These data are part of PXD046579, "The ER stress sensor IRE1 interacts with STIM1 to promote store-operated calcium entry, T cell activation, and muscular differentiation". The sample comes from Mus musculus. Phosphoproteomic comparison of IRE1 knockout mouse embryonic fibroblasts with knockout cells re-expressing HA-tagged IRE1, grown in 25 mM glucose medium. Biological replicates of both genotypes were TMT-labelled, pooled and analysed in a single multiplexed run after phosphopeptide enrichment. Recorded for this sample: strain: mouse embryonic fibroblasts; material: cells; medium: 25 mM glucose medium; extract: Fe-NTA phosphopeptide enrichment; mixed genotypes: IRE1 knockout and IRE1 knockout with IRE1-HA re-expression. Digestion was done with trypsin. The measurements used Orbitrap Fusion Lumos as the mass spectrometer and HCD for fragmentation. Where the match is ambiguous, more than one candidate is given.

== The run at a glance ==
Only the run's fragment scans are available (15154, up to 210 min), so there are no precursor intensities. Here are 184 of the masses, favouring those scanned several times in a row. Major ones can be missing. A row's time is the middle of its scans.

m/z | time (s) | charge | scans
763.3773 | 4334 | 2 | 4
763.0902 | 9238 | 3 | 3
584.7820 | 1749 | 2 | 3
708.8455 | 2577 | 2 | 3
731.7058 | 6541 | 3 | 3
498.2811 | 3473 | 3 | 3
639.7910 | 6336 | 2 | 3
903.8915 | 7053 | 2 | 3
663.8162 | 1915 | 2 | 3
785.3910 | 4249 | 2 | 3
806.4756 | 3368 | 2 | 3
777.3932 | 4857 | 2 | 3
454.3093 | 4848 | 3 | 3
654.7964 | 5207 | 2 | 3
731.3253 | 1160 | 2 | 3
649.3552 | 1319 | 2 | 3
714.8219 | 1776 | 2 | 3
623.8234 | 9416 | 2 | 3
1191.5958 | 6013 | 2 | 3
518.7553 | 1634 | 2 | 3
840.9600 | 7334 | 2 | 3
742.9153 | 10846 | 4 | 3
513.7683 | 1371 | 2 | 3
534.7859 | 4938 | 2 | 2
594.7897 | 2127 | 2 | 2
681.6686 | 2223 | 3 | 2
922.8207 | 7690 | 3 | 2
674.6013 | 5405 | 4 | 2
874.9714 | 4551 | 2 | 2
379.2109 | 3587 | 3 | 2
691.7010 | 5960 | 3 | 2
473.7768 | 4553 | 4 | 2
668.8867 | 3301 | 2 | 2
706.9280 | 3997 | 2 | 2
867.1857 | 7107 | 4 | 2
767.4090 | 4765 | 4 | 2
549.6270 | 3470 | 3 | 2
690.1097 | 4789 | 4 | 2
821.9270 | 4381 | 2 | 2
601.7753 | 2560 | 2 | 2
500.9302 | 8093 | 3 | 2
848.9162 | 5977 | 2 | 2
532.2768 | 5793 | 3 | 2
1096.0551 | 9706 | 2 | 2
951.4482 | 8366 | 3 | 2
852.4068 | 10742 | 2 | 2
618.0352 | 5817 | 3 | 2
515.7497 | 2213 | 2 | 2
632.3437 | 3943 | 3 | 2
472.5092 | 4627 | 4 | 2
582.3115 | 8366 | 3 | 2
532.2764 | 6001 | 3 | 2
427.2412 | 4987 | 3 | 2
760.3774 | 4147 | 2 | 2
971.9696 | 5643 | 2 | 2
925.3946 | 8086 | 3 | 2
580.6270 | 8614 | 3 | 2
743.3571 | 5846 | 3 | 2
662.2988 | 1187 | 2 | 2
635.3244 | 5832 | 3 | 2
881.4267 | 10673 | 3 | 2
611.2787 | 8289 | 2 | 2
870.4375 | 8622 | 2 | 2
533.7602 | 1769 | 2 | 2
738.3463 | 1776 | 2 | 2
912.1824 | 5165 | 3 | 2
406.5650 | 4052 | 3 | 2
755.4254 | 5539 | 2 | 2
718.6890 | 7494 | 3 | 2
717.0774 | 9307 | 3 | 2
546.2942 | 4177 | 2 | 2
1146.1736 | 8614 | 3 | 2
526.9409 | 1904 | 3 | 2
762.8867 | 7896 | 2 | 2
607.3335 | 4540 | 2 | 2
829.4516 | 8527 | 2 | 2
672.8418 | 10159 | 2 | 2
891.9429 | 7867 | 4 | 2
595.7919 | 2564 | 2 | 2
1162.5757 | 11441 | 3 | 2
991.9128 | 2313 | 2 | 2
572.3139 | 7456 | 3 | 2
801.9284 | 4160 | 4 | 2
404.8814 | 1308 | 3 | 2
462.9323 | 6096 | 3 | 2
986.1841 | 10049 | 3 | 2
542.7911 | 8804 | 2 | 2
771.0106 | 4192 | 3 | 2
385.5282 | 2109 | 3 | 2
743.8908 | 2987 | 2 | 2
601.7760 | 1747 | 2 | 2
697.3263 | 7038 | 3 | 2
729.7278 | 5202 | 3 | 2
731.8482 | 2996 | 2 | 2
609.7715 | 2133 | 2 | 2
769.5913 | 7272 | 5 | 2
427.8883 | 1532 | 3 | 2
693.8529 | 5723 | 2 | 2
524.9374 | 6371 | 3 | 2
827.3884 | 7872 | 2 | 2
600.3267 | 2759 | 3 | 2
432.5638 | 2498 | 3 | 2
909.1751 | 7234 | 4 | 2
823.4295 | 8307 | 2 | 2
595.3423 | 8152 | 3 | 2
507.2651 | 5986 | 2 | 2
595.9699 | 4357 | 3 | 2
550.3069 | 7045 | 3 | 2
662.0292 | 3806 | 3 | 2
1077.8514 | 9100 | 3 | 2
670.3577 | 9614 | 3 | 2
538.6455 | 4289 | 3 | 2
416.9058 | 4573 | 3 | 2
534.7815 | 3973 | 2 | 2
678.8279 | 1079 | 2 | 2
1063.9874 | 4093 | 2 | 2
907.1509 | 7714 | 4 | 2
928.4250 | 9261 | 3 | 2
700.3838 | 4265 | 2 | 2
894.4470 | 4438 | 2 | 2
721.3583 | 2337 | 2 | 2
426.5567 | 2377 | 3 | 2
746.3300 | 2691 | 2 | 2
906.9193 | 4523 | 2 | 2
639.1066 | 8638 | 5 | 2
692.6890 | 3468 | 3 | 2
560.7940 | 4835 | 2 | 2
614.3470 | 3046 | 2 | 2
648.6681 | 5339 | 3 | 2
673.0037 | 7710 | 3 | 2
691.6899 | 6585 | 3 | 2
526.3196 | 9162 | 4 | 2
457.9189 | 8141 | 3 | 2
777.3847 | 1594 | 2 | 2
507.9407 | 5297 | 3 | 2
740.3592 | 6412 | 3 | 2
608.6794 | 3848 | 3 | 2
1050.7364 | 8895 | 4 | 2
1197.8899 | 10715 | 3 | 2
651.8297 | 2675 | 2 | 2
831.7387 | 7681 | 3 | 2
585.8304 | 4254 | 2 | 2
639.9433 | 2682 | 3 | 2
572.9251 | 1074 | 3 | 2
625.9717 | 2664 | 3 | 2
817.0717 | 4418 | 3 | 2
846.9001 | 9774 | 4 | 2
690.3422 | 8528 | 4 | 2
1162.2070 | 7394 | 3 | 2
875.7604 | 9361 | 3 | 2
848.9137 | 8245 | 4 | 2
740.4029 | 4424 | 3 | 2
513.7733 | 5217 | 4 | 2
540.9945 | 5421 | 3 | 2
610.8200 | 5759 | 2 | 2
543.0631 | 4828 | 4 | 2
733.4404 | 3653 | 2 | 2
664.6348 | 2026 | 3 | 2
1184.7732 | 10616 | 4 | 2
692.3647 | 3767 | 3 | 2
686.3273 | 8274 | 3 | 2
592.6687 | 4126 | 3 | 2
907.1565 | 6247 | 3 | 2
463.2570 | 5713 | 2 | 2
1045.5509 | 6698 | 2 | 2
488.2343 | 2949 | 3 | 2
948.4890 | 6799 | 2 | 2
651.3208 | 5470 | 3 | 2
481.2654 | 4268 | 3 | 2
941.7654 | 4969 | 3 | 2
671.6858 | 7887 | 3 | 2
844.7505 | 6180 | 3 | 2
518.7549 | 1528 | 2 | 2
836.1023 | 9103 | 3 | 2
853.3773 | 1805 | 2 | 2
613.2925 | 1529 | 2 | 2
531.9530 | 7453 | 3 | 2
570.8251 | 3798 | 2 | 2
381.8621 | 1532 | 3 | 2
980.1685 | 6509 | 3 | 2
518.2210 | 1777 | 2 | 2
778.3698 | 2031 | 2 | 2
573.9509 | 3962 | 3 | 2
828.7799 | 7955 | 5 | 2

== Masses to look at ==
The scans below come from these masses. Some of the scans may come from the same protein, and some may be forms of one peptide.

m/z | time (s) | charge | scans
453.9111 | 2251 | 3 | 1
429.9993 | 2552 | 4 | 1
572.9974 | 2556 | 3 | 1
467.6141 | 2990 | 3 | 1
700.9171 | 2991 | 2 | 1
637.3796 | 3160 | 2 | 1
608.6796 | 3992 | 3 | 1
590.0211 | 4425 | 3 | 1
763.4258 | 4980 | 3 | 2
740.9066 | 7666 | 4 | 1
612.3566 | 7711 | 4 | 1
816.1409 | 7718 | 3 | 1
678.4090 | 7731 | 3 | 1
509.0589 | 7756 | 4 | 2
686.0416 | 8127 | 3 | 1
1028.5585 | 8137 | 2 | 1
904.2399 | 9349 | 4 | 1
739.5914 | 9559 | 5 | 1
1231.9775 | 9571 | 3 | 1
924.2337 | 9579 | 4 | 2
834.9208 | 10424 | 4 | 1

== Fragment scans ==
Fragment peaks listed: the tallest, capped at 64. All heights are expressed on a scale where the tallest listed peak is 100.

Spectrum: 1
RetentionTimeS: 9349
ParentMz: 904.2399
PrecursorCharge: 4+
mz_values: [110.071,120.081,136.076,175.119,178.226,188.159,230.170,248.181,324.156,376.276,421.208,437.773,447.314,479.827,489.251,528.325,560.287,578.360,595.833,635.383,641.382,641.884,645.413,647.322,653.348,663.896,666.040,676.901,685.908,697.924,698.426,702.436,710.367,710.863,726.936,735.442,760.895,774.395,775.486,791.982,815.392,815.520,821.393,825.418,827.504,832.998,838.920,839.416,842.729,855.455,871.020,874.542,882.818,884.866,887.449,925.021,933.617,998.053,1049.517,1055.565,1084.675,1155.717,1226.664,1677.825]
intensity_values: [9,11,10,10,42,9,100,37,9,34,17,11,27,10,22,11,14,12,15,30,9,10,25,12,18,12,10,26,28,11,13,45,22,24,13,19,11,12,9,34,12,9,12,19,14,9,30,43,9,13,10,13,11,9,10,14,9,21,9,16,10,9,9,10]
Peptide: (+229.16)-K(+229.16)SAEPLANTVLASETEEEGNAQALGPTAK(+229.16)
Confidence: very high
Peak identities:
376.276 y1
447.314 y2
645.413 y4
702.436 y5
815.520 y6
874.542 b4
437.773 b4++
1084.675 b6
1155.717 b7
578.360 b7++
635.383 b8++
685.908 b9++
735.442 b10++
791.982 b11++
827.504 b12++
871.020 b13++
676.901 b9-H2O++
230.170 cleaved tag

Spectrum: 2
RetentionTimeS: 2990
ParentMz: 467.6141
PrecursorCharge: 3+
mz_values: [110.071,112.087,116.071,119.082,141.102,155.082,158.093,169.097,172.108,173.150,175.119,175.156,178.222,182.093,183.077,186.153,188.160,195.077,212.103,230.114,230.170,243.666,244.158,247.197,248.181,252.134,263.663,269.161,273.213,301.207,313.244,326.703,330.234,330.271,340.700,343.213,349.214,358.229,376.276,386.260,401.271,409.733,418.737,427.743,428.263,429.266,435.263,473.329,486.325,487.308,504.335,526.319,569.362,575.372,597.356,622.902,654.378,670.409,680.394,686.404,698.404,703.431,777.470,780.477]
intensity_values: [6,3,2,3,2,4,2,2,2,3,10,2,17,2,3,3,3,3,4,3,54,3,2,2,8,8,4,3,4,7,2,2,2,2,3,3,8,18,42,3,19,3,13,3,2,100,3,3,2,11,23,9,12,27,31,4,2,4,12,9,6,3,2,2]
Peptide: (+229.16)-AGAPATQAQK(+229.16)
Confidence: very high
Peak identities:
376.276 y1
504.335 y2
575.372 y3
703.431 y4
301.207 b1
358.229 b2
429.266 b3
526.319 b4
597.356 b5
698.404 b6
486.325 y2-H2O
487.308 y2-NH3
244.158 y2-NH3++
686.404 y4-NH3
680.394 b6-H2O
273.213 a1
330.234 a2
401.271 a3
569.362 a5
670.409 a6
141.102 internal AP-CO
169.097 internal AP
212.103 internal TQ-H2O
230.114 internal TQ
230.170 cleaved tag

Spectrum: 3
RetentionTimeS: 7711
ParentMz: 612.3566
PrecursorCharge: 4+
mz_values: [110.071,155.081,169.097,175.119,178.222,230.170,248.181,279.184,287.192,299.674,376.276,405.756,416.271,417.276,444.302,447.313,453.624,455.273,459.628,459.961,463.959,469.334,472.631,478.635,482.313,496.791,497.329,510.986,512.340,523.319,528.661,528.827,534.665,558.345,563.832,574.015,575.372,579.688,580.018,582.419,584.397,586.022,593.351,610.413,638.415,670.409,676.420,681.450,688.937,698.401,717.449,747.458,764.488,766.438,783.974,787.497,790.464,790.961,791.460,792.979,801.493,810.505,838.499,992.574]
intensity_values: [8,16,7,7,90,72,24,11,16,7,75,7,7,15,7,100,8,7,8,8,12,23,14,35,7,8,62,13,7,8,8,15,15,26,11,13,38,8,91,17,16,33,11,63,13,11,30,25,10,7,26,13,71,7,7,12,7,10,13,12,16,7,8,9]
Peptide: (+229.16)-GPILAT(+79.97)PGK(+229.16)TGPAATQAK(+229.16)
Confidence: very high
Peak identities:
376.276 y1
447.313 y2
575.372 y3
676.420 y4
747.458 y5
792.979 y12++
287.192 b1
497.329 b3
610.413 b4
681.450 b5
766.438 b11++
558.345 y3-NH3
783.974 y12-H2O++
764.488 b6-H3PO4
638.415 b9-H3PO4++
688.937 b10-H3PO4++
717.449 b11-H3PO4++
801.493 b13-H3PO4++
469.334 a3
582.419 a4
155.081 internal PG
169.097 internal PA
512.340 internal PGK(+229.16)
670.409 internal PGK(+229.16)TG
230.170 cleaved tag

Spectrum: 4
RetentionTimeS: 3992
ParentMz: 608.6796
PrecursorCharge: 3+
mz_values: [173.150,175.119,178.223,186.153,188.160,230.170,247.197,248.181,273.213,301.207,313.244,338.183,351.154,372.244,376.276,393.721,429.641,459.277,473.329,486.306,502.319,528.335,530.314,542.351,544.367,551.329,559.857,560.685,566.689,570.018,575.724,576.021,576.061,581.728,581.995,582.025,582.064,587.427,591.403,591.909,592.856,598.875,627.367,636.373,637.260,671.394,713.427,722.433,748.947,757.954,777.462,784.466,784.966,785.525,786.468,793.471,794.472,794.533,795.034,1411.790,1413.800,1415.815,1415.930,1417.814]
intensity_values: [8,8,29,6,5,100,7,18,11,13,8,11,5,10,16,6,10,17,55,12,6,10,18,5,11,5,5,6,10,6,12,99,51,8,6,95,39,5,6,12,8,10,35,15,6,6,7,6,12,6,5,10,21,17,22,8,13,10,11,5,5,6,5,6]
Peptide: (+229.16)-AASAPAK(+229.16)ES(+79.97)PK(+229.16)
Confidence: very high
Peak identities:
376.276 y1
473.329 y2
301.207 b1
372.244 b2
459.277 b3
530.314 b4
627.367 b5
528.335 b7++
592.856 b8++
542.351 y3-H3PO4
671.394 y4-H3PO4
598.875 y7-H3PO4++
713.427 y10-H3PO4++
273.213 a1
502.319 a4
576.021 parent-H3PO4+++
230.170 cleaved tag

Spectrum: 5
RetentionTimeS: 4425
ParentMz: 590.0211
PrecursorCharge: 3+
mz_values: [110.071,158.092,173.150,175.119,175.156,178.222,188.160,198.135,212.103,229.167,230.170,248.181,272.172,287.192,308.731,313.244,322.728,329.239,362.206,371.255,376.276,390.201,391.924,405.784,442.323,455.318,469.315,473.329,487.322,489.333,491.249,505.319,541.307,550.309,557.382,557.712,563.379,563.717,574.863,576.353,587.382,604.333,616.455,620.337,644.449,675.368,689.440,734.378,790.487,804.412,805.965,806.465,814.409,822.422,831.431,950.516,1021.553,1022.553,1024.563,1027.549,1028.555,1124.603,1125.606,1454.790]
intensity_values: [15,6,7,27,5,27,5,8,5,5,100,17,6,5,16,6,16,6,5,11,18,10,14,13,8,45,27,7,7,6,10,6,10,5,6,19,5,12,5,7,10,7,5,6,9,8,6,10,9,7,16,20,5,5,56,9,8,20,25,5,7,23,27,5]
Peptide: (+229.16)-GK(+229.16)PPVPNSTVSAR
Confidence: very high
Peak identities:
175.119 y1
620.337 y6
734.378 y7
831.431 y8
1027.549 y10
1124.603 y11
287.192 b1
644.449 b2
322.728 b2++
371.255 b3++
469.315 b5++
574.863 b7++
158.092 y1-NH3
814.409 y8-NH3
616.455 a2
230.170 cleaved tag
1125.606 y11 iso1

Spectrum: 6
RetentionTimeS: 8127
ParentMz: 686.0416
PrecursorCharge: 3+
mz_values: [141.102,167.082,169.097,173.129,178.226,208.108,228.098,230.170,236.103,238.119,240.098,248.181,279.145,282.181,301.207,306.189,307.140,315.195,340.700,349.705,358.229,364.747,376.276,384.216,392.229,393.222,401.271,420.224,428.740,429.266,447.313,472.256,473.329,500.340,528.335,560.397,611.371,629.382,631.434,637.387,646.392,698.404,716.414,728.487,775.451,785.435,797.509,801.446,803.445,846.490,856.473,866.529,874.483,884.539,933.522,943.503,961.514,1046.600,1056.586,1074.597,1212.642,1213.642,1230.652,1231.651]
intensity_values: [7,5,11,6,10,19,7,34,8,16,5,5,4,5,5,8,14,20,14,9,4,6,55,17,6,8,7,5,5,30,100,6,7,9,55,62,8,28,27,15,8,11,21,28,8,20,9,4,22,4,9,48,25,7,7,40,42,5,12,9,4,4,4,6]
Peptide: (+229.16)-AGAVTSSASLSS(+79.97)PALAK(+229.16)
Confidence: high
Not ruled out: (+229.16)-AGAVTSSASLS(+79.97)SPALAK(+229.16) (very low)
Localization is not certain.
Peak identities, taking the likeliest candidate:
376.276 y1
447.313 y2
560.397 y3
631.434 y4
728.487 y5
364.747 y5++
301.207 b1
358.229 b2
429.266 b3
528.335 b4
629.382 b5
716.414 b6
803.445 b7
874.483 b8
961.514 b9
1074.597 b10
797.509 y6-H3PO4
884.539 y7-H3PO4
611.371 b5-H2O
698.404 b6-H2O
785.435 b7-H2O
856.473 b8-H2O
943.503 b9-H2O
1056.586 b10-H2O
1230.652 b12-H3PO4
401.271 a3
500.340 a4
775.451 a7
846.490 a8
933.522 a9
1046.600 a10
141.102 internal PA-CO
169.097 internal PA
282.181 internal PAL
230.170 cleaved tag
1231.651 b12-H3PO4 iso1

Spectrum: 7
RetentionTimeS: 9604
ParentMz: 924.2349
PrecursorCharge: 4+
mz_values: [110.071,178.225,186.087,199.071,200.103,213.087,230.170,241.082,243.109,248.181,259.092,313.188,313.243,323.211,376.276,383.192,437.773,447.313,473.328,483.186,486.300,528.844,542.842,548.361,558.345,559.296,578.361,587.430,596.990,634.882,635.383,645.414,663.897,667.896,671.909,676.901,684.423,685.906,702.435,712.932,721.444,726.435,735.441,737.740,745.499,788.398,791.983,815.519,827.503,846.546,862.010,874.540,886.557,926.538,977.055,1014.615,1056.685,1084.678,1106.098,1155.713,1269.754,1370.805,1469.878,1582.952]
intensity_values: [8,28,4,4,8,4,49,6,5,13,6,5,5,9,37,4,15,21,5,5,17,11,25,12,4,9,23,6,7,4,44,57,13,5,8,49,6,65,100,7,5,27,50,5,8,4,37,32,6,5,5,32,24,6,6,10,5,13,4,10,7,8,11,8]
Relative to scan 1, this peptide measures about 79.98 Da heavier. Recurring here: that scan's b10++, b11++, b12++, y1, y2, y4, y5 and y6.
Peptide: (+229.16)-K(+229.16)SAEPLANTVLAS(+79.97)ETEEEGNAQALGPTAK(+229.16)
Confidence: high
Peak identities:
376.276 y1
447.313 y2
548.361 y3
645.414 y4
323.211 y4++
702.435 y5
815.519 y6
886.557 y7
1014.615 y8
587.430 b1
745.499 b3
874.540 b4
437.773 b4++
486.300 b5++
1084.678 b6
542.842 b6++
1155.713 b7
578.361 b7++
1269.754 b8
635.383 b8++
1370.805 b9
685.906 b9++
1469.878 b10
735.441 b10++
1582.952 b11
791.983 b11++
827.503 b12++
684.423 y5-H2O
676.901 b9-H2O++
726.435 b10-H2O++
862.010 b13-H3PO4++
926.538 b14-H3PO4++
977.055 b15-H3PO4++
1106.098 b17-H3PO4++
846.546 a4
1056.685 a6
186.087 internal AN
200.103 internal AQ
241.082 internal EE-H2O
243.109 internal GNA
259.092 internal EE
313.188 internal QAL
230.170 cleaved tag

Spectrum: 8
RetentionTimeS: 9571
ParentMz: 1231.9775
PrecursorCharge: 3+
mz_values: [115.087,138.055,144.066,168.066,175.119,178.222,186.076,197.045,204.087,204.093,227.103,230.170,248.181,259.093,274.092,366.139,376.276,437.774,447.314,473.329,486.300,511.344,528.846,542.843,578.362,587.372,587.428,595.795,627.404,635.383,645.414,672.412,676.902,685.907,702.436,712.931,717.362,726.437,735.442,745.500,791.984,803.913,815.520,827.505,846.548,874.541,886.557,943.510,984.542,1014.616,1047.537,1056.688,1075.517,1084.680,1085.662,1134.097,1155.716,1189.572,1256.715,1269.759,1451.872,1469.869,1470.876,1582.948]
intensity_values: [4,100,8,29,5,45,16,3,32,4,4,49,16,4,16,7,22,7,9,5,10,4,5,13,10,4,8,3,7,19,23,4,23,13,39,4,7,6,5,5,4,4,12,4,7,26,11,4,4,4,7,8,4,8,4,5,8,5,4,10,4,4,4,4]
The same neutral mass as scan 7, at another charge. The peaks in common include scan 7's b12++, y1, y2, y4, y5, y6, y7 and y8.
Peptide: (+229.16)-K(+229.16)SAEPLANTVLAS(+79.97)ETEEEGNAQALGPTAK(+229.16)
Confidence: low
Not ruled out: (+229.16)-K(+229.16)SAEPLANTVLASET(+79.97)EEEGNAQALGPTAK(+229.16) (low)
Localization is not certain.
Peak identities, taking the likeliest candidate:
376.276 y1
447.314 y2
645.414 y4
702.436 y5
815.520 y6
886.557 y7
1014.616 y8
1085.662 y9
1256.715 y11
587.428 b1
745.500 b3
874.541 b4
437.774 b4++
486.300 b5++
1084.680 b6
542.843 b6++
1155.716 b7
578.362 b7++
1269.759 b8
635.383 b8++
685.907 b9++
1469.869 b10
735.442 b10++
1582.948 b11
791.984 b11++
827.505 b12++
627.404 y4-H2O
676.902 b9-H2O++
1451.872 b10-H2O
726.437 b10-H2O++
846.548 a4
1056.688 a6
227.103 internal EP
259.093 internal EE
230.170 cleaved tag
1470.876 b10 iso1

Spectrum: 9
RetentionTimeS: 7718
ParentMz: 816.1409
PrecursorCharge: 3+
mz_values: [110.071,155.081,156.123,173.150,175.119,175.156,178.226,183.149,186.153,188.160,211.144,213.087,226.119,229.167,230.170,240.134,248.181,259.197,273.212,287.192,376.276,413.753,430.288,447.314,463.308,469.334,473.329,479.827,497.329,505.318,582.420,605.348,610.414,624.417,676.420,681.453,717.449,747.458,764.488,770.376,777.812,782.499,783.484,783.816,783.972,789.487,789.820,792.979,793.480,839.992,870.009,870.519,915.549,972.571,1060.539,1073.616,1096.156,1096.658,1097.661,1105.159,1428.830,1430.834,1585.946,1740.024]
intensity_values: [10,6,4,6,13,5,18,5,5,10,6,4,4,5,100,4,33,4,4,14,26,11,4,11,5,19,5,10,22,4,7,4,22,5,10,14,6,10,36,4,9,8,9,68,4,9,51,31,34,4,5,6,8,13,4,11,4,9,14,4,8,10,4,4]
The same neutral mass as scan 3, at another charge and at about the same time. Recurring here: that scan's b3, b4, b5, y1, y2, y4, y5 and y12++.
Peptide: (+229.16)-GPILAT(+79.97)PGK(+229.16)TGPAATQAK(+229.16)
Confidence: very high
Peak identities:
376.276 y1
447.314 y2
676.420 y4
747.458 y5
915.549 y7
972.571 y8
1073.616 y9
792.979 y12++
287.192 b1
497.329 b3
610.414 b4
681.453 b5
430.288 y2-NH3
783.972 y12-H2O++
870.009 y14-H3PO4++
764.488 b6-H3PO4
717.449 b11-H3PO4++
259.197 a1
469.334 a3
582.420 a4
783.484 parent-H3PO4+++
226.119 internal GPA
240.134 internal PAA
230.170 cleaved tag
793.480 y12++ iso1

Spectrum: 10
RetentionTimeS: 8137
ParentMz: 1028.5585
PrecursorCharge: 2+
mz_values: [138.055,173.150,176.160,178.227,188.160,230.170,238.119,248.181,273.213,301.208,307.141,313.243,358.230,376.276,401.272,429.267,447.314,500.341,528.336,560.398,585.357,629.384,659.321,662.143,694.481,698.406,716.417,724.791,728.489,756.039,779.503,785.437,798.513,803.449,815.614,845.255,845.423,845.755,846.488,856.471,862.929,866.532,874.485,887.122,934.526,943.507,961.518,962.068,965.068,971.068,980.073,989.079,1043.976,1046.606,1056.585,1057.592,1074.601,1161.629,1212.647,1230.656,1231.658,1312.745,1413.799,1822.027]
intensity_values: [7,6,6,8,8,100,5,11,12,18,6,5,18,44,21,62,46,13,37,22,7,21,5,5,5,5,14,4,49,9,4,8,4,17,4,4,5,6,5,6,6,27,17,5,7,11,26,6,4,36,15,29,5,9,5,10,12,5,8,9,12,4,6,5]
Same neutral mass as scan 6, at another charge and at about the same time. Recurring here: scan 6's b7, b8, b9, b10, y1, y2, y3 and y5.
Peptide: (+229.16)-AGAVTSSASLSS(+79.97)PALAK(+229.16)
Confidence: very high
Peak identities:
376.276 y1
447.314 y2
560.398 y3
728.489 y5
301.208 b1
358.230 b2
429.267 b3
528.336 b4
629.384 b5
716.417 b6
803.449 b7
874.485 b8
961.518 b9
1074.601 b10
1161.629 b11
698.406 b6-H2O
785.437 b7-H2O
856.471 b8-H2O
943.507 b9-H2O
1056.585 b10-H2O
1230.656 b12-H3PO4
273.213 a1
401.272 a3
500.341 a4
846.488 a8
1046.606 a10
230.170 cleaved tag
1231.658 b12-H3PO4 iso1

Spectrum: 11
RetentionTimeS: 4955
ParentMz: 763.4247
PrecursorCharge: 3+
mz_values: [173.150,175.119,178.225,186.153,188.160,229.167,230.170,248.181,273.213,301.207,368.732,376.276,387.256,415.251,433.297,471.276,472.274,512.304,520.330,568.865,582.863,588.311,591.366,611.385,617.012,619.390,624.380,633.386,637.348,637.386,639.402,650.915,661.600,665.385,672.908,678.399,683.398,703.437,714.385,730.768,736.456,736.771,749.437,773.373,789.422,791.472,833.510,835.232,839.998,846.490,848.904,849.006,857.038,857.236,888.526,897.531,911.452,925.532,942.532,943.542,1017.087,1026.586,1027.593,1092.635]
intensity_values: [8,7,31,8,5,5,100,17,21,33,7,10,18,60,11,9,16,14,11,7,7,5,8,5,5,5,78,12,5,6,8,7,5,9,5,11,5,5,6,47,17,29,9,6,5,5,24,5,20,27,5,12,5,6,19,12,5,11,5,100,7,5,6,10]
Peptide: (+229.16)-ANPPPTK(+229.16)T(+79.97)PPASASGK(+229.16)
Confidence: very high
Peak identities:
376.276 y1
433.297 y2
520.330 y3
591.366 y4
678.399 y5
749.437 y6
846.490 y7
943.542 y8
472.274 y8++
301.207 b1
415.251 b2
512.304 b3
582.863 b7++
925.532 y8-H2O
1026.586 y9-H3PO4
791.472 y12-H3PO4++
839.998 y13-H3PO4++
888.526 y14-H3PO4++
624.380 b8-H3PO4++
672.908 b9-H3PO4++
273.213 a1
387.256 a2
730.768 parent-H3PO4+++
230.170 cleaved tag
1027.593 y9-H3PO4 iso1

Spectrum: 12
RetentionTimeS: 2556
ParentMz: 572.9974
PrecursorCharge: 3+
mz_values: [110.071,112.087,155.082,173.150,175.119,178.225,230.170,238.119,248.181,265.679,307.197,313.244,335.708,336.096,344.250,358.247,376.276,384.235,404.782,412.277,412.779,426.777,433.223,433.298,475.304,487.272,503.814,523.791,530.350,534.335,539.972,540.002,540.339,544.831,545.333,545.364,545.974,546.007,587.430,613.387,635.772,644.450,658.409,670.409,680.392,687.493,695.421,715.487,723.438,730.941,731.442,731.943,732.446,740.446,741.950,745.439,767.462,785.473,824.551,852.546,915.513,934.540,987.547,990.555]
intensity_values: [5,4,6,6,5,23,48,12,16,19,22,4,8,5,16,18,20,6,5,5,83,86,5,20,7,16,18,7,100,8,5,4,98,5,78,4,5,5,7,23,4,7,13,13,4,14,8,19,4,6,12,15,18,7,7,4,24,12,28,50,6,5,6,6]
Peptide: (+229.16)-K(+229.16)GAHPGT(+79.97)PGK(+229.16)
Confidence: very high
Peak identities:
376.276 y1
433.298 y2
530.350 y3
265.679 y3++
433.223 y6++
587.430 b1
644.450 b2
715.487 b3
358.247 b3++
852.546 b4
426.777 b4++
475.304 b5++
503.814 b6++
613.387 y4-H3PO4
307.197 y4-H3PO4++
670.409 y5-H3PO4
335.708 y5-H3PO4++
767.462 y6-H3PO4
384.235 y6-H3PO4++
545.333 b7-H3PO4++
687.493 a3
824.551 a4
540.339 parent-H3PO4+++
155.082 internal PG
336.096 internal PGT(+79.97)
110.071 imm. H
230.170 cleaved tag

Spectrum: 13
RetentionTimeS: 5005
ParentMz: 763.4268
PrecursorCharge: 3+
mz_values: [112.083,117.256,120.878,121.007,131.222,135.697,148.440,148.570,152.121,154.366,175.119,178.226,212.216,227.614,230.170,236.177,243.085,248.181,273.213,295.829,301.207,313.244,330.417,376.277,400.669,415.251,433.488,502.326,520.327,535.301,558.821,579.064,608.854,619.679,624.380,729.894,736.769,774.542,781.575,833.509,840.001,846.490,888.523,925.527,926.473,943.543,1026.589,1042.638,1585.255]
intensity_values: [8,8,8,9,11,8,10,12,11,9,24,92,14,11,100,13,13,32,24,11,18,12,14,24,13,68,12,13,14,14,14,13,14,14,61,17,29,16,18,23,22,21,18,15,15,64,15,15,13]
Same precursor as scan 11. Recurring here: scan 11's b1, b2, y1, y3, y7 and y8.
Peptide: (+229.16)-ANPPPTK(+229.16)T(+79.97)PPASASGK(+229.16)
Confidence: high
Peak identities:
376.277 y1
520.327 y3
846.490 y7
943.543 y8
301.207 b1
415.251 b2
925.527 y8-H2O
1026.589 y9-H3PO4
840.001 y13-H3PO4++
888.523 y14-H3PO4++
624.380 b8-H3PO4++
273.213 a1
230.170 cleaved tag

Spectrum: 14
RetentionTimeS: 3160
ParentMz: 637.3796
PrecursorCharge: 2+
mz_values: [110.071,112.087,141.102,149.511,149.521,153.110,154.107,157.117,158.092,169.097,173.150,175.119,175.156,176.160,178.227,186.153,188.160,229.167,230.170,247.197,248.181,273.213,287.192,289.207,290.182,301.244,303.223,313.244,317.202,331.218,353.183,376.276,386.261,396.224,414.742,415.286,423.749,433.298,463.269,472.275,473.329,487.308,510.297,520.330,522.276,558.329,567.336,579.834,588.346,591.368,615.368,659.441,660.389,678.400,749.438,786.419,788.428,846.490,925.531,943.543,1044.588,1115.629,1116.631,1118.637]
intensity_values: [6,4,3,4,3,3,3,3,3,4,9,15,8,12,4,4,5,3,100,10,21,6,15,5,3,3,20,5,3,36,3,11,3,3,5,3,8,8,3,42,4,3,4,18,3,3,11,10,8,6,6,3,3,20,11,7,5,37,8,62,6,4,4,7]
Relative to scan 11, this peptide measures about 1014.51 Da lighter. Shared peaks include that scan's y2, y3, y4, y5, y6, y7, y8 and y8++.
Peptide: (+229.16)-TPPASASGK(+229.16)
Confidence: very high
Peak identities:
376.276 y1
433.298 y2
520.330 y3
591.368 y4
678.400 y5
749.438 y6
846.490 y7
423.749 y7++
943.543 y8
472.275 y8++
331.218 b1
415.286 y2-H2O
660.389 y5-H2O
414.742 y7-H2O++
925.531 y8-H2O
463.269 y8-H2O++
303.223 a1
141.102 internal PA-CO
169.097 internal PA
353.183 internal PPAS
230.170 cleaved tag

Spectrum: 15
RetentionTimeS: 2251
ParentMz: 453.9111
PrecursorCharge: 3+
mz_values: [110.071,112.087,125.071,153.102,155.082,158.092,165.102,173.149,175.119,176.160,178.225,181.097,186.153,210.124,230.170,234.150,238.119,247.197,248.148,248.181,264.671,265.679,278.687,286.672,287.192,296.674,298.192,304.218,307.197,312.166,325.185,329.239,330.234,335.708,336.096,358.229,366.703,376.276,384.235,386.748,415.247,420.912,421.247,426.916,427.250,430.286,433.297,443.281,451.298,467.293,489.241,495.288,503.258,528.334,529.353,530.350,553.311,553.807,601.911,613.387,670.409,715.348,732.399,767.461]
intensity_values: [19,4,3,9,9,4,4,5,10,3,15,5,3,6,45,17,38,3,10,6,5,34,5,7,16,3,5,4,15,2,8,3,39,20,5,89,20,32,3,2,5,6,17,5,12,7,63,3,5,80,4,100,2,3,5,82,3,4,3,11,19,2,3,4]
Against scan 12, the neutral mass is about 357.26 Da lighter. Shared peaks include that scan's y1, y2, y3 and y3++. Shifted by that mass, divided by the ion's charge: scan 12's b2 to 287.192 (b1 here), b3 to 358.229 (b2 here), b4 to 495.288 (b3 here), b4++ to 248.148 (b3++ here), b5++ to 296.674 (b4++ here).
Peptide: (+229.16)-GAHPGT(+79.97)PGK(+229.16)
Confidence: very high
Peak identities:
376.276 y1
433.297 y2
530.350 y3
265.679 y3++
287.192 b1
358.229 b2
495.288 b3
248.148 b3++
296.674 b4++
325.185 b5++
613.387 y4-H3PO4
307.197 y4-H3PO4++
670.409 y5-H3PO4
335.708 y5-H3PO4++
767.461 y6-H3PO4
384.235 y6-H3PO4++
732.399 b6-H3PO4
366.703 b6-H3PO4++
330.234 a2
467.293 a3
155.082 internal PG
336.096 internal PGT(+79.97)
110.071 imm. H
230.170 cleaved tag

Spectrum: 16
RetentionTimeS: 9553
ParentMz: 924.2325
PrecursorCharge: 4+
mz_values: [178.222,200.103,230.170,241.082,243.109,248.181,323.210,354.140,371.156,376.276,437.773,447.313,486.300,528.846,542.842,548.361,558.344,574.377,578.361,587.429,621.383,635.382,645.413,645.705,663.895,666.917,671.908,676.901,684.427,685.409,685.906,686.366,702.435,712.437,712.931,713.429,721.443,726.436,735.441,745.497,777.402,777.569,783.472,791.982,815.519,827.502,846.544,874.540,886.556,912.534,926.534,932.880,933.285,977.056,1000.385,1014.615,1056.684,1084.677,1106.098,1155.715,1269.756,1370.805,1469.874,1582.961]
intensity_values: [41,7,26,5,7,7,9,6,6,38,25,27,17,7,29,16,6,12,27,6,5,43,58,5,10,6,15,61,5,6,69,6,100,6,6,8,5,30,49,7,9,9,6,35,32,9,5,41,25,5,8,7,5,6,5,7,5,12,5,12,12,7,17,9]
The same precursor as scan 7. Recurring here: that scan's y2, y3, y4, y4++, y5, y6, y7 and y8.
Peptide: (+229.16)-K(+229.16)SAEPLANTVLAS(+79.97)ETEEEGNAQALGPTAK(+229.16)
Confidence: high
Not ruled out: (+229.16)-K(+229.16)SAEPLANTVLASET(+79.97)EEEGNAQALGPTAK(+229.16) (very low)
Localization is not certain.
Peak identities, taking the likeliest candidate:
376.276 y1
447.313 y2
548.361 y3
645.413 y4
323.210 y4++
702.435 y5
815.519 y6
886.556 y7
1014.615 y8
587.429 b1
745.497 b3
874.540 b4
437.773 b4++
486.300 b5++
1084.677 b6
542.842 b6++
1155.715 b7
578.361 b7++
1269.756 b8
635.382 b8++
1370.805 b9
685.906 b9++
1469.874 b10
735.441 b10++
1582.961 b11
791.982 b11++
827.502 b12++
684.427 y5-H2O
685.409 y5-NH3
676.901 b9-H2O++
726.436 b10-H2O++
783.472 b11-NH3++
926.534 b14-H3PO4++
977.056 b15-H3PO4++
1106.098 b17-H3PO4++
846.544 a4
1056.684 a6
200.103 internal AQ
243.109 internal GNA
230.170 cleaved tag

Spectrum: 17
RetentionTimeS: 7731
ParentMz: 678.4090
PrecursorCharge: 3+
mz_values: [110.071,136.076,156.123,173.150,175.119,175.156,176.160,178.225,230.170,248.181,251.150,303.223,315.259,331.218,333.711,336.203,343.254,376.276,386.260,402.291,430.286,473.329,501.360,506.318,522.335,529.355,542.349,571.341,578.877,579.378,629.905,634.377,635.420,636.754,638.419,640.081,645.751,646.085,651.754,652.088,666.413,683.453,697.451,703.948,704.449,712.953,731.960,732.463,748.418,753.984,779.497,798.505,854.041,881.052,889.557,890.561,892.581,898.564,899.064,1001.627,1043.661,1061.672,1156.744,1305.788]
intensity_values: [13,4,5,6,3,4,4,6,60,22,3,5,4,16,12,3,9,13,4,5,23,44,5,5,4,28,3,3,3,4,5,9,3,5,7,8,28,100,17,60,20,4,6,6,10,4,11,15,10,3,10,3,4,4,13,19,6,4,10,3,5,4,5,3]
Peptide: (+229.16)-TVVHLLSGK(+229.16)S(+79.97)PK(+229.16)
Confidence: very high
Peak identities:
376.276 y1
473.329 y2
331.218 b1
430.286 b2
529.355 b3
666.413 b4
333.711 b4++
779.497 b5
892.581 b6
697.451 b9++
542.349 y3-H3PO4
1043.661 y6-H3PO4
522.335 y6-H3PO4++
1156.744 y7-H3PO4
578.877 y7-H3PO4++
635.420 y8-H3PO4++
703.948 y9-H3PO4++
731.960 b10-H3PO4++
303.223 a1
402.291 a2
501.360 a3
638.419 a4
645.751 parent-H3PO4+++
336.203 internal VVH
110.071 imm. H
230.170 cleaved tag
579.378 y7-H3PO4++ iso1
704.449 y9-H3PO4++ iso1
732.463 b10-H3PO4++ iso1

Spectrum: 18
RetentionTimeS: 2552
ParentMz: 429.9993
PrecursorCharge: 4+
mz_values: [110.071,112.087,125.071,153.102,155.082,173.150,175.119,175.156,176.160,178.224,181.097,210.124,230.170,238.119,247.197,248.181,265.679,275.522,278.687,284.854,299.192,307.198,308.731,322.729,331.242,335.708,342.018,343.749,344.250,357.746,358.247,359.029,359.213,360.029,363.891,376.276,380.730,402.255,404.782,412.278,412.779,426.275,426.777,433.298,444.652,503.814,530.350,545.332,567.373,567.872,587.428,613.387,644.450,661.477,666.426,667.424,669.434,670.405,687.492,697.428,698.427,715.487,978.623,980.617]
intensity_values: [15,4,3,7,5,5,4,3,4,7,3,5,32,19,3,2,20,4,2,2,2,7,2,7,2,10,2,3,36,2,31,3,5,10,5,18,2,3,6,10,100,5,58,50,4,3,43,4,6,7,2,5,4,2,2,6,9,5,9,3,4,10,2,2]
The same neutral mass as scan 12, at another charge and at about the same time. The peaks in common include scan 12's b3, b3++, b4++, b6++, y1, y2, y3 and y3++.
Peptide: (+229.16)-K(+229.16)GAHPGT(+79.97)PGK(+229.16)
Confidence: very high
Peak identities:
376.276 y1
433.298 y2
530.350 y3
265.679 y3++
587.428 b1
644.450 b2
322.729 b2++
715.487 b3
358.247 b3++
426.777 b4++
284.854 b4+++
503.814 b6++
613.387 y4-H3PO4
307.198 y4-H3PO4++
670.405 y5-H3PO4
335.708 y5-H3PO4++
545.332 b7-H3PO4++
687.492 a3
155.082 internal PG
110.071 imm. H
230.170 cleaved tag

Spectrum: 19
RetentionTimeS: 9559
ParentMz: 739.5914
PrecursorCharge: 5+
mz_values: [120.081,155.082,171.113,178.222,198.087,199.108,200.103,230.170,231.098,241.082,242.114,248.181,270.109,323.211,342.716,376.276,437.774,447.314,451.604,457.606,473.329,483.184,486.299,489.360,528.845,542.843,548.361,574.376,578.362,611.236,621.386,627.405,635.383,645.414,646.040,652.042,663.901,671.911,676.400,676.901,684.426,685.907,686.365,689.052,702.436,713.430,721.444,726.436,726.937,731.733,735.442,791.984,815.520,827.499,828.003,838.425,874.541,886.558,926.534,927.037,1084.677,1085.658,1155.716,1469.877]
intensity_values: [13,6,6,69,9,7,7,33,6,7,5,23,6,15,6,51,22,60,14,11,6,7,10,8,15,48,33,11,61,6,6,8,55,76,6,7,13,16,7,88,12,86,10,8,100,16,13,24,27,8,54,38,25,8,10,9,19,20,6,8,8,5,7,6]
The same neutral mass as scan 7, at another charge. Recurring here: that scan's y1, y2, y3, y4, y4++, y5, y6 and y7.
Peptide: (+229.16)-K(+229.16)SAEPLANTVLAS(+79.97)ETEEEGNAQALGPTAK(+229.16)
Confidence: high
Not ruled out: (+229.16)-K(+229.16)SAEPLANTVLASET(+79.97)EEEGNAQALGPTAK(+229.16) (very low)
Localization is not certain.
Peak identities, taking the likeliest candidate:
376.276 y1
447.314 y2
548.361 y3
645.414 y4
323.211 y4++
702.436 y5
815.520 y6
886.558 y7
1085.658 y9
874.541 b4
437.774 b4++
486.299 b5++
1084.677 b6
542.843 b6++
1155.716 b7
578.362 b7++
635.383 b8++
685.907 b9++
1469.877 b10
735.442 b10++
791.984 b11++
827.499 b12++
627.405 y4-H2O
684.426 y5-H2O
342.716 y5-H2O++
676.901 b9-H2O++
726.436 b10-H2O++
926.534 b14-H3PO4++
155.082 internal GP
171.113 internal LG
199.108 internal PT
200.103 internal AQ
231.098 internal ET
230.170 cleaved tag
726.937 b10-H2O++ iso1
828.003 b12++ iso1
927.037 b14-H3PO4++ iso1

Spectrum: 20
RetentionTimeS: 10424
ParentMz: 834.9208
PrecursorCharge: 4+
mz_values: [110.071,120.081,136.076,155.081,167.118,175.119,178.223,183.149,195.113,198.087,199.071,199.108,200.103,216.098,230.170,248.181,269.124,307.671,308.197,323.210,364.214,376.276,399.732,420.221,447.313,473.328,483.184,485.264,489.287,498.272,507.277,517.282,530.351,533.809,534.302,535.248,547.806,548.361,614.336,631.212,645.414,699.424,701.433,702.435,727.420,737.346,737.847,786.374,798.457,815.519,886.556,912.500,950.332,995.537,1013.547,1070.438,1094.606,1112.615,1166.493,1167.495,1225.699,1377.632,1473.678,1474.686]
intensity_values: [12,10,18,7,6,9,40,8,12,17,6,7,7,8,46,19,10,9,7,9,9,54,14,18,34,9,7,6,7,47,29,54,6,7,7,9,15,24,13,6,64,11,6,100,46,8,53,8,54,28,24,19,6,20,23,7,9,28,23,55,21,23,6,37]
Against scan 16, this peptide measures about 357.25 Da lighter. Recurring here: that scan's y1, y2, y3, y4, y4++, y5, y6 and y7. Moved by the same mass: that scan's b4 to 517.282 (b3 here), b6 to 727.420 (b5 here), b7 to 798.457 (b6 here), b8 to 912.500 (b7 here), b9 to 1013.547 (b8 here).
Peptide: (+229.16)-SAEPLANTVLAS(+79.97)ETEEEGNAQALGPTAK(+229.16)
Confidence: moderate
Not ruled out: (+229.16)-SAEPLANTVLASET(+79.97)EEEGNAQALGPTAK(+229.16) (very low)
Localization is not certain.
Peak identities, taking the likeliest candidate:
376.276 y1
447.313 y2
548.361 y3
645.414 y4
323.210 y4++
702.435 y5
815.519 y6
886.556 y7
517.282 b3
614.336 b4
727.420 b5
798.457 b6
912.500 b7
1013.547 b8
1112.615 b9
1225.699 b10
530.351 y3-H2O
995.537 b8-H2O
1094.606 b9-H2O
489.287 a3
699.424 a5
155.081 internal GP
198.087 internal NT-H2O
199.108 internal PT
200.103 internal AQ
216.098 internal NT
230.170 cleaved tag

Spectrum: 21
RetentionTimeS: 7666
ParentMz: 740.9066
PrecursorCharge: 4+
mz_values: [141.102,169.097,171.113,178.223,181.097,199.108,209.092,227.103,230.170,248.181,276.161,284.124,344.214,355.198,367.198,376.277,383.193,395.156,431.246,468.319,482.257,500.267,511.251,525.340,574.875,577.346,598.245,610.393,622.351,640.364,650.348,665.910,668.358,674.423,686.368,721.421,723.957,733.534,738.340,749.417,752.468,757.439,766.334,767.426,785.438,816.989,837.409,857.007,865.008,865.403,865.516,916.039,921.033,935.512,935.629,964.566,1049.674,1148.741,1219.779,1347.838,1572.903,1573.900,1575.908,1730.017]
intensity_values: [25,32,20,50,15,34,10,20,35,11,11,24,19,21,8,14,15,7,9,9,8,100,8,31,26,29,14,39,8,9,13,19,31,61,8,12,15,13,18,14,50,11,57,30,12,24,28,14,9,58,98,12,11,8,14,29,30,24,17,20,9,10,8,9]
Peptide: (+229.16)-NSS(+79.97)PAVPAPTPEGVQAVNTTK(+229.16)K(+229.16)
Confidence: very high
Peak identities:
376.277 y1
733.534 y2
935.629 y4
468.319 y4++
1049.674 y5
525.340 y5++
1148.741 y6
574.875 y6++
1219.779 y7
610.393 y7++
1347.838 y8
674.423 y8++
723.957 y9++
752.468 y10++
816.989 y11++
1730.017 y12
865.516 y12++
577.346 y12+++
916.039 y13++
964.566 y14++
344.214 b1
431.246 b2
598.245 b3
766.334 b5
865.403 b6
665.910 y8-NH3++
857.007 y12-NH3++
500.267 b3-H3PO4
668.358 b5-H3PO4
767.426 b6-H3PO4
935.512 b8-H3PO4
738.340 a5
837.409 a6
141.102 internal PA-CO
169.097 internal PA
171.113 internal AV
181.097 internal PT-H2O
199.108 internal PT
209.092 internal PE-H2O
227.103 internal PE
284.124 internal PEG
367.198 internal PAPT
383.193 internal PEGV
511.251 internal PEGVQ
230.170 cleaved tag

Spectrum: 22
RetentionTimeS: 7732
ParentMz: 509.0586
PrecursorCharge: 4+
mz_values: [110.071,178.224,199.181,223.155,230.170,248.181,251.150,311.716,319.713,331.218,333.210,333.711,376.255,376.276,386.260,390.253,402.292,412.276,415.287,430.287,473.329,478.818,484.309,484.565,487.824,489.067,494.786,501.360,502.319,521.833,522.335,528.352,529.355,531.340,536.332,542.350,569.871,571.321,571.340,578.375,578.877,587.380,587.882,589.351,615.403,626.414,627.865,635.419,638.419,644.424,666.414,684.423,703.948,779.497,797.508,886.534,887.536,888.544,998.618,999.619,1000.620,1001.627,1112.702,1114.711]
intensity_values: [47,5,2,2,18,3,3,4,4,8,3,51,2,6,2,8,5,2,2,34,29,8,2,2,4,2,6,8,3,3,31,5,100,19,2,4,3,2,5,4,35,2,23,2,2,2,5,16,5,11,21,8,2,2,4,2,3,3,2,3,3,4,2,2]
The same neutral mass as scan 17, at another charge and at about the same time. The peaks in common include scan 17's b1, b2, b3, b4, b4++, b5, y1 and y2.
Peptide: (+229.16)-TVVHLLSGK(+229.16)S(+79.97)PK(+229.16)
Confidence: moderate
Not ruled out: (+229.16)-TVVHLLS(+79.97)GK(+229.16)SPK(+229.16) (very low)
Localization is not certain.
Peak identities, taking the likeliest candidate:
376.276 y1
473.329 y2
571.321 y6++
627.865 y7++
331.218 b1
430.287 b2
529.355 b3
666.414 b4
333.711 b4++
779.497 b5
390.253 b5++
542.350 y3-H3PO4
478.818 y5-H3PO4++
522.335 y6-H3PO4++
578.877 y7-H3PO4++
635.419 y8-H3PO4++
703.948 y9-H3PO4++
412.276 b2-H2O
402.292 a2
501.360 a3
638.419 a4
484.565 parent-H3PO4++++
223.155 internal HL-CO
251.150 internal HL
415.287 internal GK(+229.16)
484.309 internal SGK(+229.16)-H2O
502.319 internal SGK(+229.16)
615.403 internal LSGK(+229.16)
110.071 imm. H
230.170 cleaved tag

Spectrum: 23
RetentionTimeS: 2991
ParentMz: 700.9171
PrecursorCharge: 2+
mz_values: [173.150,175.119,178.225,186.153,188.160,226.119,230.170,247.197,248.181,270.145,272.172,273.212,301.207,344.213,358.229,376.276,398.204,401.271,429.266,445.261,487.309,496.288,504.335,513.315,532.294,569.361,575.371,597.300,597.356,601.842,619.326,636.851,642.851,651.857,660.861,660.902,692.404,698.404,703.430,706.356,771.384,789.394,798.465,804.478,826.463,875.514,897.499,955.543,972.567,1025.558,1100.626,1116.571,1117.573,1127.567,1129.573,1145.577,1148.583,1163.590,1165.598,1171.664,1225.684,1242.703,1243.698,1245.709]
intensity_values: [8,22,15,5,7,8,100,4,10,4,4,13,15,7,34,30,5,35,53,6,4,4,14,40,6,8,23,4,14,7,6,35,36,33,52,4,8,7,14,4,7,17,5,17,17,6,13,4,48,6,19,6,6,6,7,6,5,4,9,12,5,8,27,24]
Same neutral mass as scan 2, in a different charge state and at about the same time. Shared peaks include that scan's b2, b3, b5, b6, y1, y2, y3 and y4.
Peptide: (+229.16)-AGAPATQAQK(+229.16)
Confidence: very high
Peak identities:
376.276 y1
504.335 y2
575.371 y3
703.430 y4
804.478 y5
875.514 y6
972.567 y7
1100.626 y9
301.207 b1
358.229 b2
429.266 b3
597.356 b5
698.404 b6
826.463 b7
897.499 b8
1025.558 b9
487.309 y2-NH3
955.543 y7-NH3
273.212 a1
401.271 a3
569.361 a5
798.465 a7
692.404 parent-NH3++
226.119 internal GAP
270.145 internal PAT
398.204 internal PATQ
597.300 internal PATQAQ
230.170 cleaved tag

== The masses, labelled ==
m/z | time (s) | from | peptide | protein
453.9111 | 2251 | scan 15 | (+229.16)-GAHPGT(+79.97)PGK(+229.16) | Tcof1
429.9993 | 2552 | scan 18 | (+229.16)-K(+229.16)GAHPGT(+79.97)PGK(+229.16) | Tcof1
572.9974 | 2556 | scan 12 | (+229.16)-K(+229.16)GAHPGT(+79.97)PGK(+229.16) | Tcof1
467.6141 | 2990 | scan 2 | (+229.16)-AGAPATQAQK(+229.16) | Tcof1
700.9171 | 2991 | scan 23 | (+229.16)-AGAPATQAQK(+229.16) | Tcof1
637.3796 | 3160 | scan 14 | (+229.16)-TPPASASGK(+229.16) | Tcof1
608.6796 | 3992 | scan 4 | (+229.16)-AASAPAK(+229.16)ES(+79.97)PK(+229.16) | Tcof1
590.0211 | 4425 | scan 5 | (+229.16)-GK(+229.16)PPVPNSTVSAR | Tcof1
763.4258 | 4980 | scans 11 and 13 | (+229.16)-ANPPPTK(+229.16)T(+79.97)PPASASGK(+229.16) | Tcof1
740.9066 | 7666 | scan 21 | (+229.16)-NSS(+79.97)PAVPAPTPEGVQAVNTTK(+229.16)K(+229.16) | Tcof1
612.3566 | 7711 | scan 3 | (+229.16)-GPILAT(+79.97)PGK(+229.16)TGPAATQAK(+229.16) | Tcof1
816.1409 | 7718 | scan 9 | (+229.16)-GPILAT(+79.97)PGK(+229.16)TGPAATQAK(+229.16) | Tcof1
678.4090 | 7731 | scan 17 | (+229.16)-TVVHLLSGK(+229.16)S(+79.97)PK(+229.16) | Tcof1
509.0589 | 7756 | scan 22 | (+229.16)-TVVHLLSGK(+229.16)S(+79.97)PK(+229.16) (site uncertain) | Tcof1
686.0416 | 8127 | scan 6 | (+229.16)-AGAVTSSASLSS(+79.97)PALAK(+229.16) (site uncertain) | Tcof1
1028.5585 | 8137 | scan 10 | (+229.16)-AGAVTSSASLSS(+79.97)PALAK(+229.16) | Tcof1
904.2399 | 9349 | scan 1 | (+229.16)-K(+229.16)SAEPLANTVLASETEEEGNAQALGPTAK(+229.16) | Tcof1
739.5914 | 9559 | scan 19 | (+229.16)-K(+229.16)SAEPLANTVLAS(+79.97)ETEEEGNAQALGPTAK(+229.16) (site uncertain) | Tcof1
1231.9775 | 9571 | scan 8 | (+229.16)-K(+229.16)SAEPLANTVLAS(+79.97)ETEEEGNAQALGPTAK(+229.16) (site uncertain) | Tcof1
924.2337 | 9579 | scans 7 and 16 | (+229.16)-K(+229.16)SAEPLANTVLAS(+79.97)ETEEEGNAQALGPTAK(+229.16) | Tcof1
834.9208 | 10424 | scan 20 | (+229.16)-SAEPLANTVLAS(+79.97)ETEEEGNAQALGPTAK(+229.16) (site uncertain) | Tcof1

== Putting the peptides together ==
- Scans 1, 2, 3, 4, 5, 6, 7, 8, 9, 10, 11, 12, 13, 14, 15, 16, 17, 18, 19, 20, 21, 22 and 23: 13 peptides of Treacle protein (Tcof1, O08784). These scans cover residues 145-185, 319-336, 582-598, 692-707, 715-727, 738-747, 786-806 and 851-872 of its 1320 residues.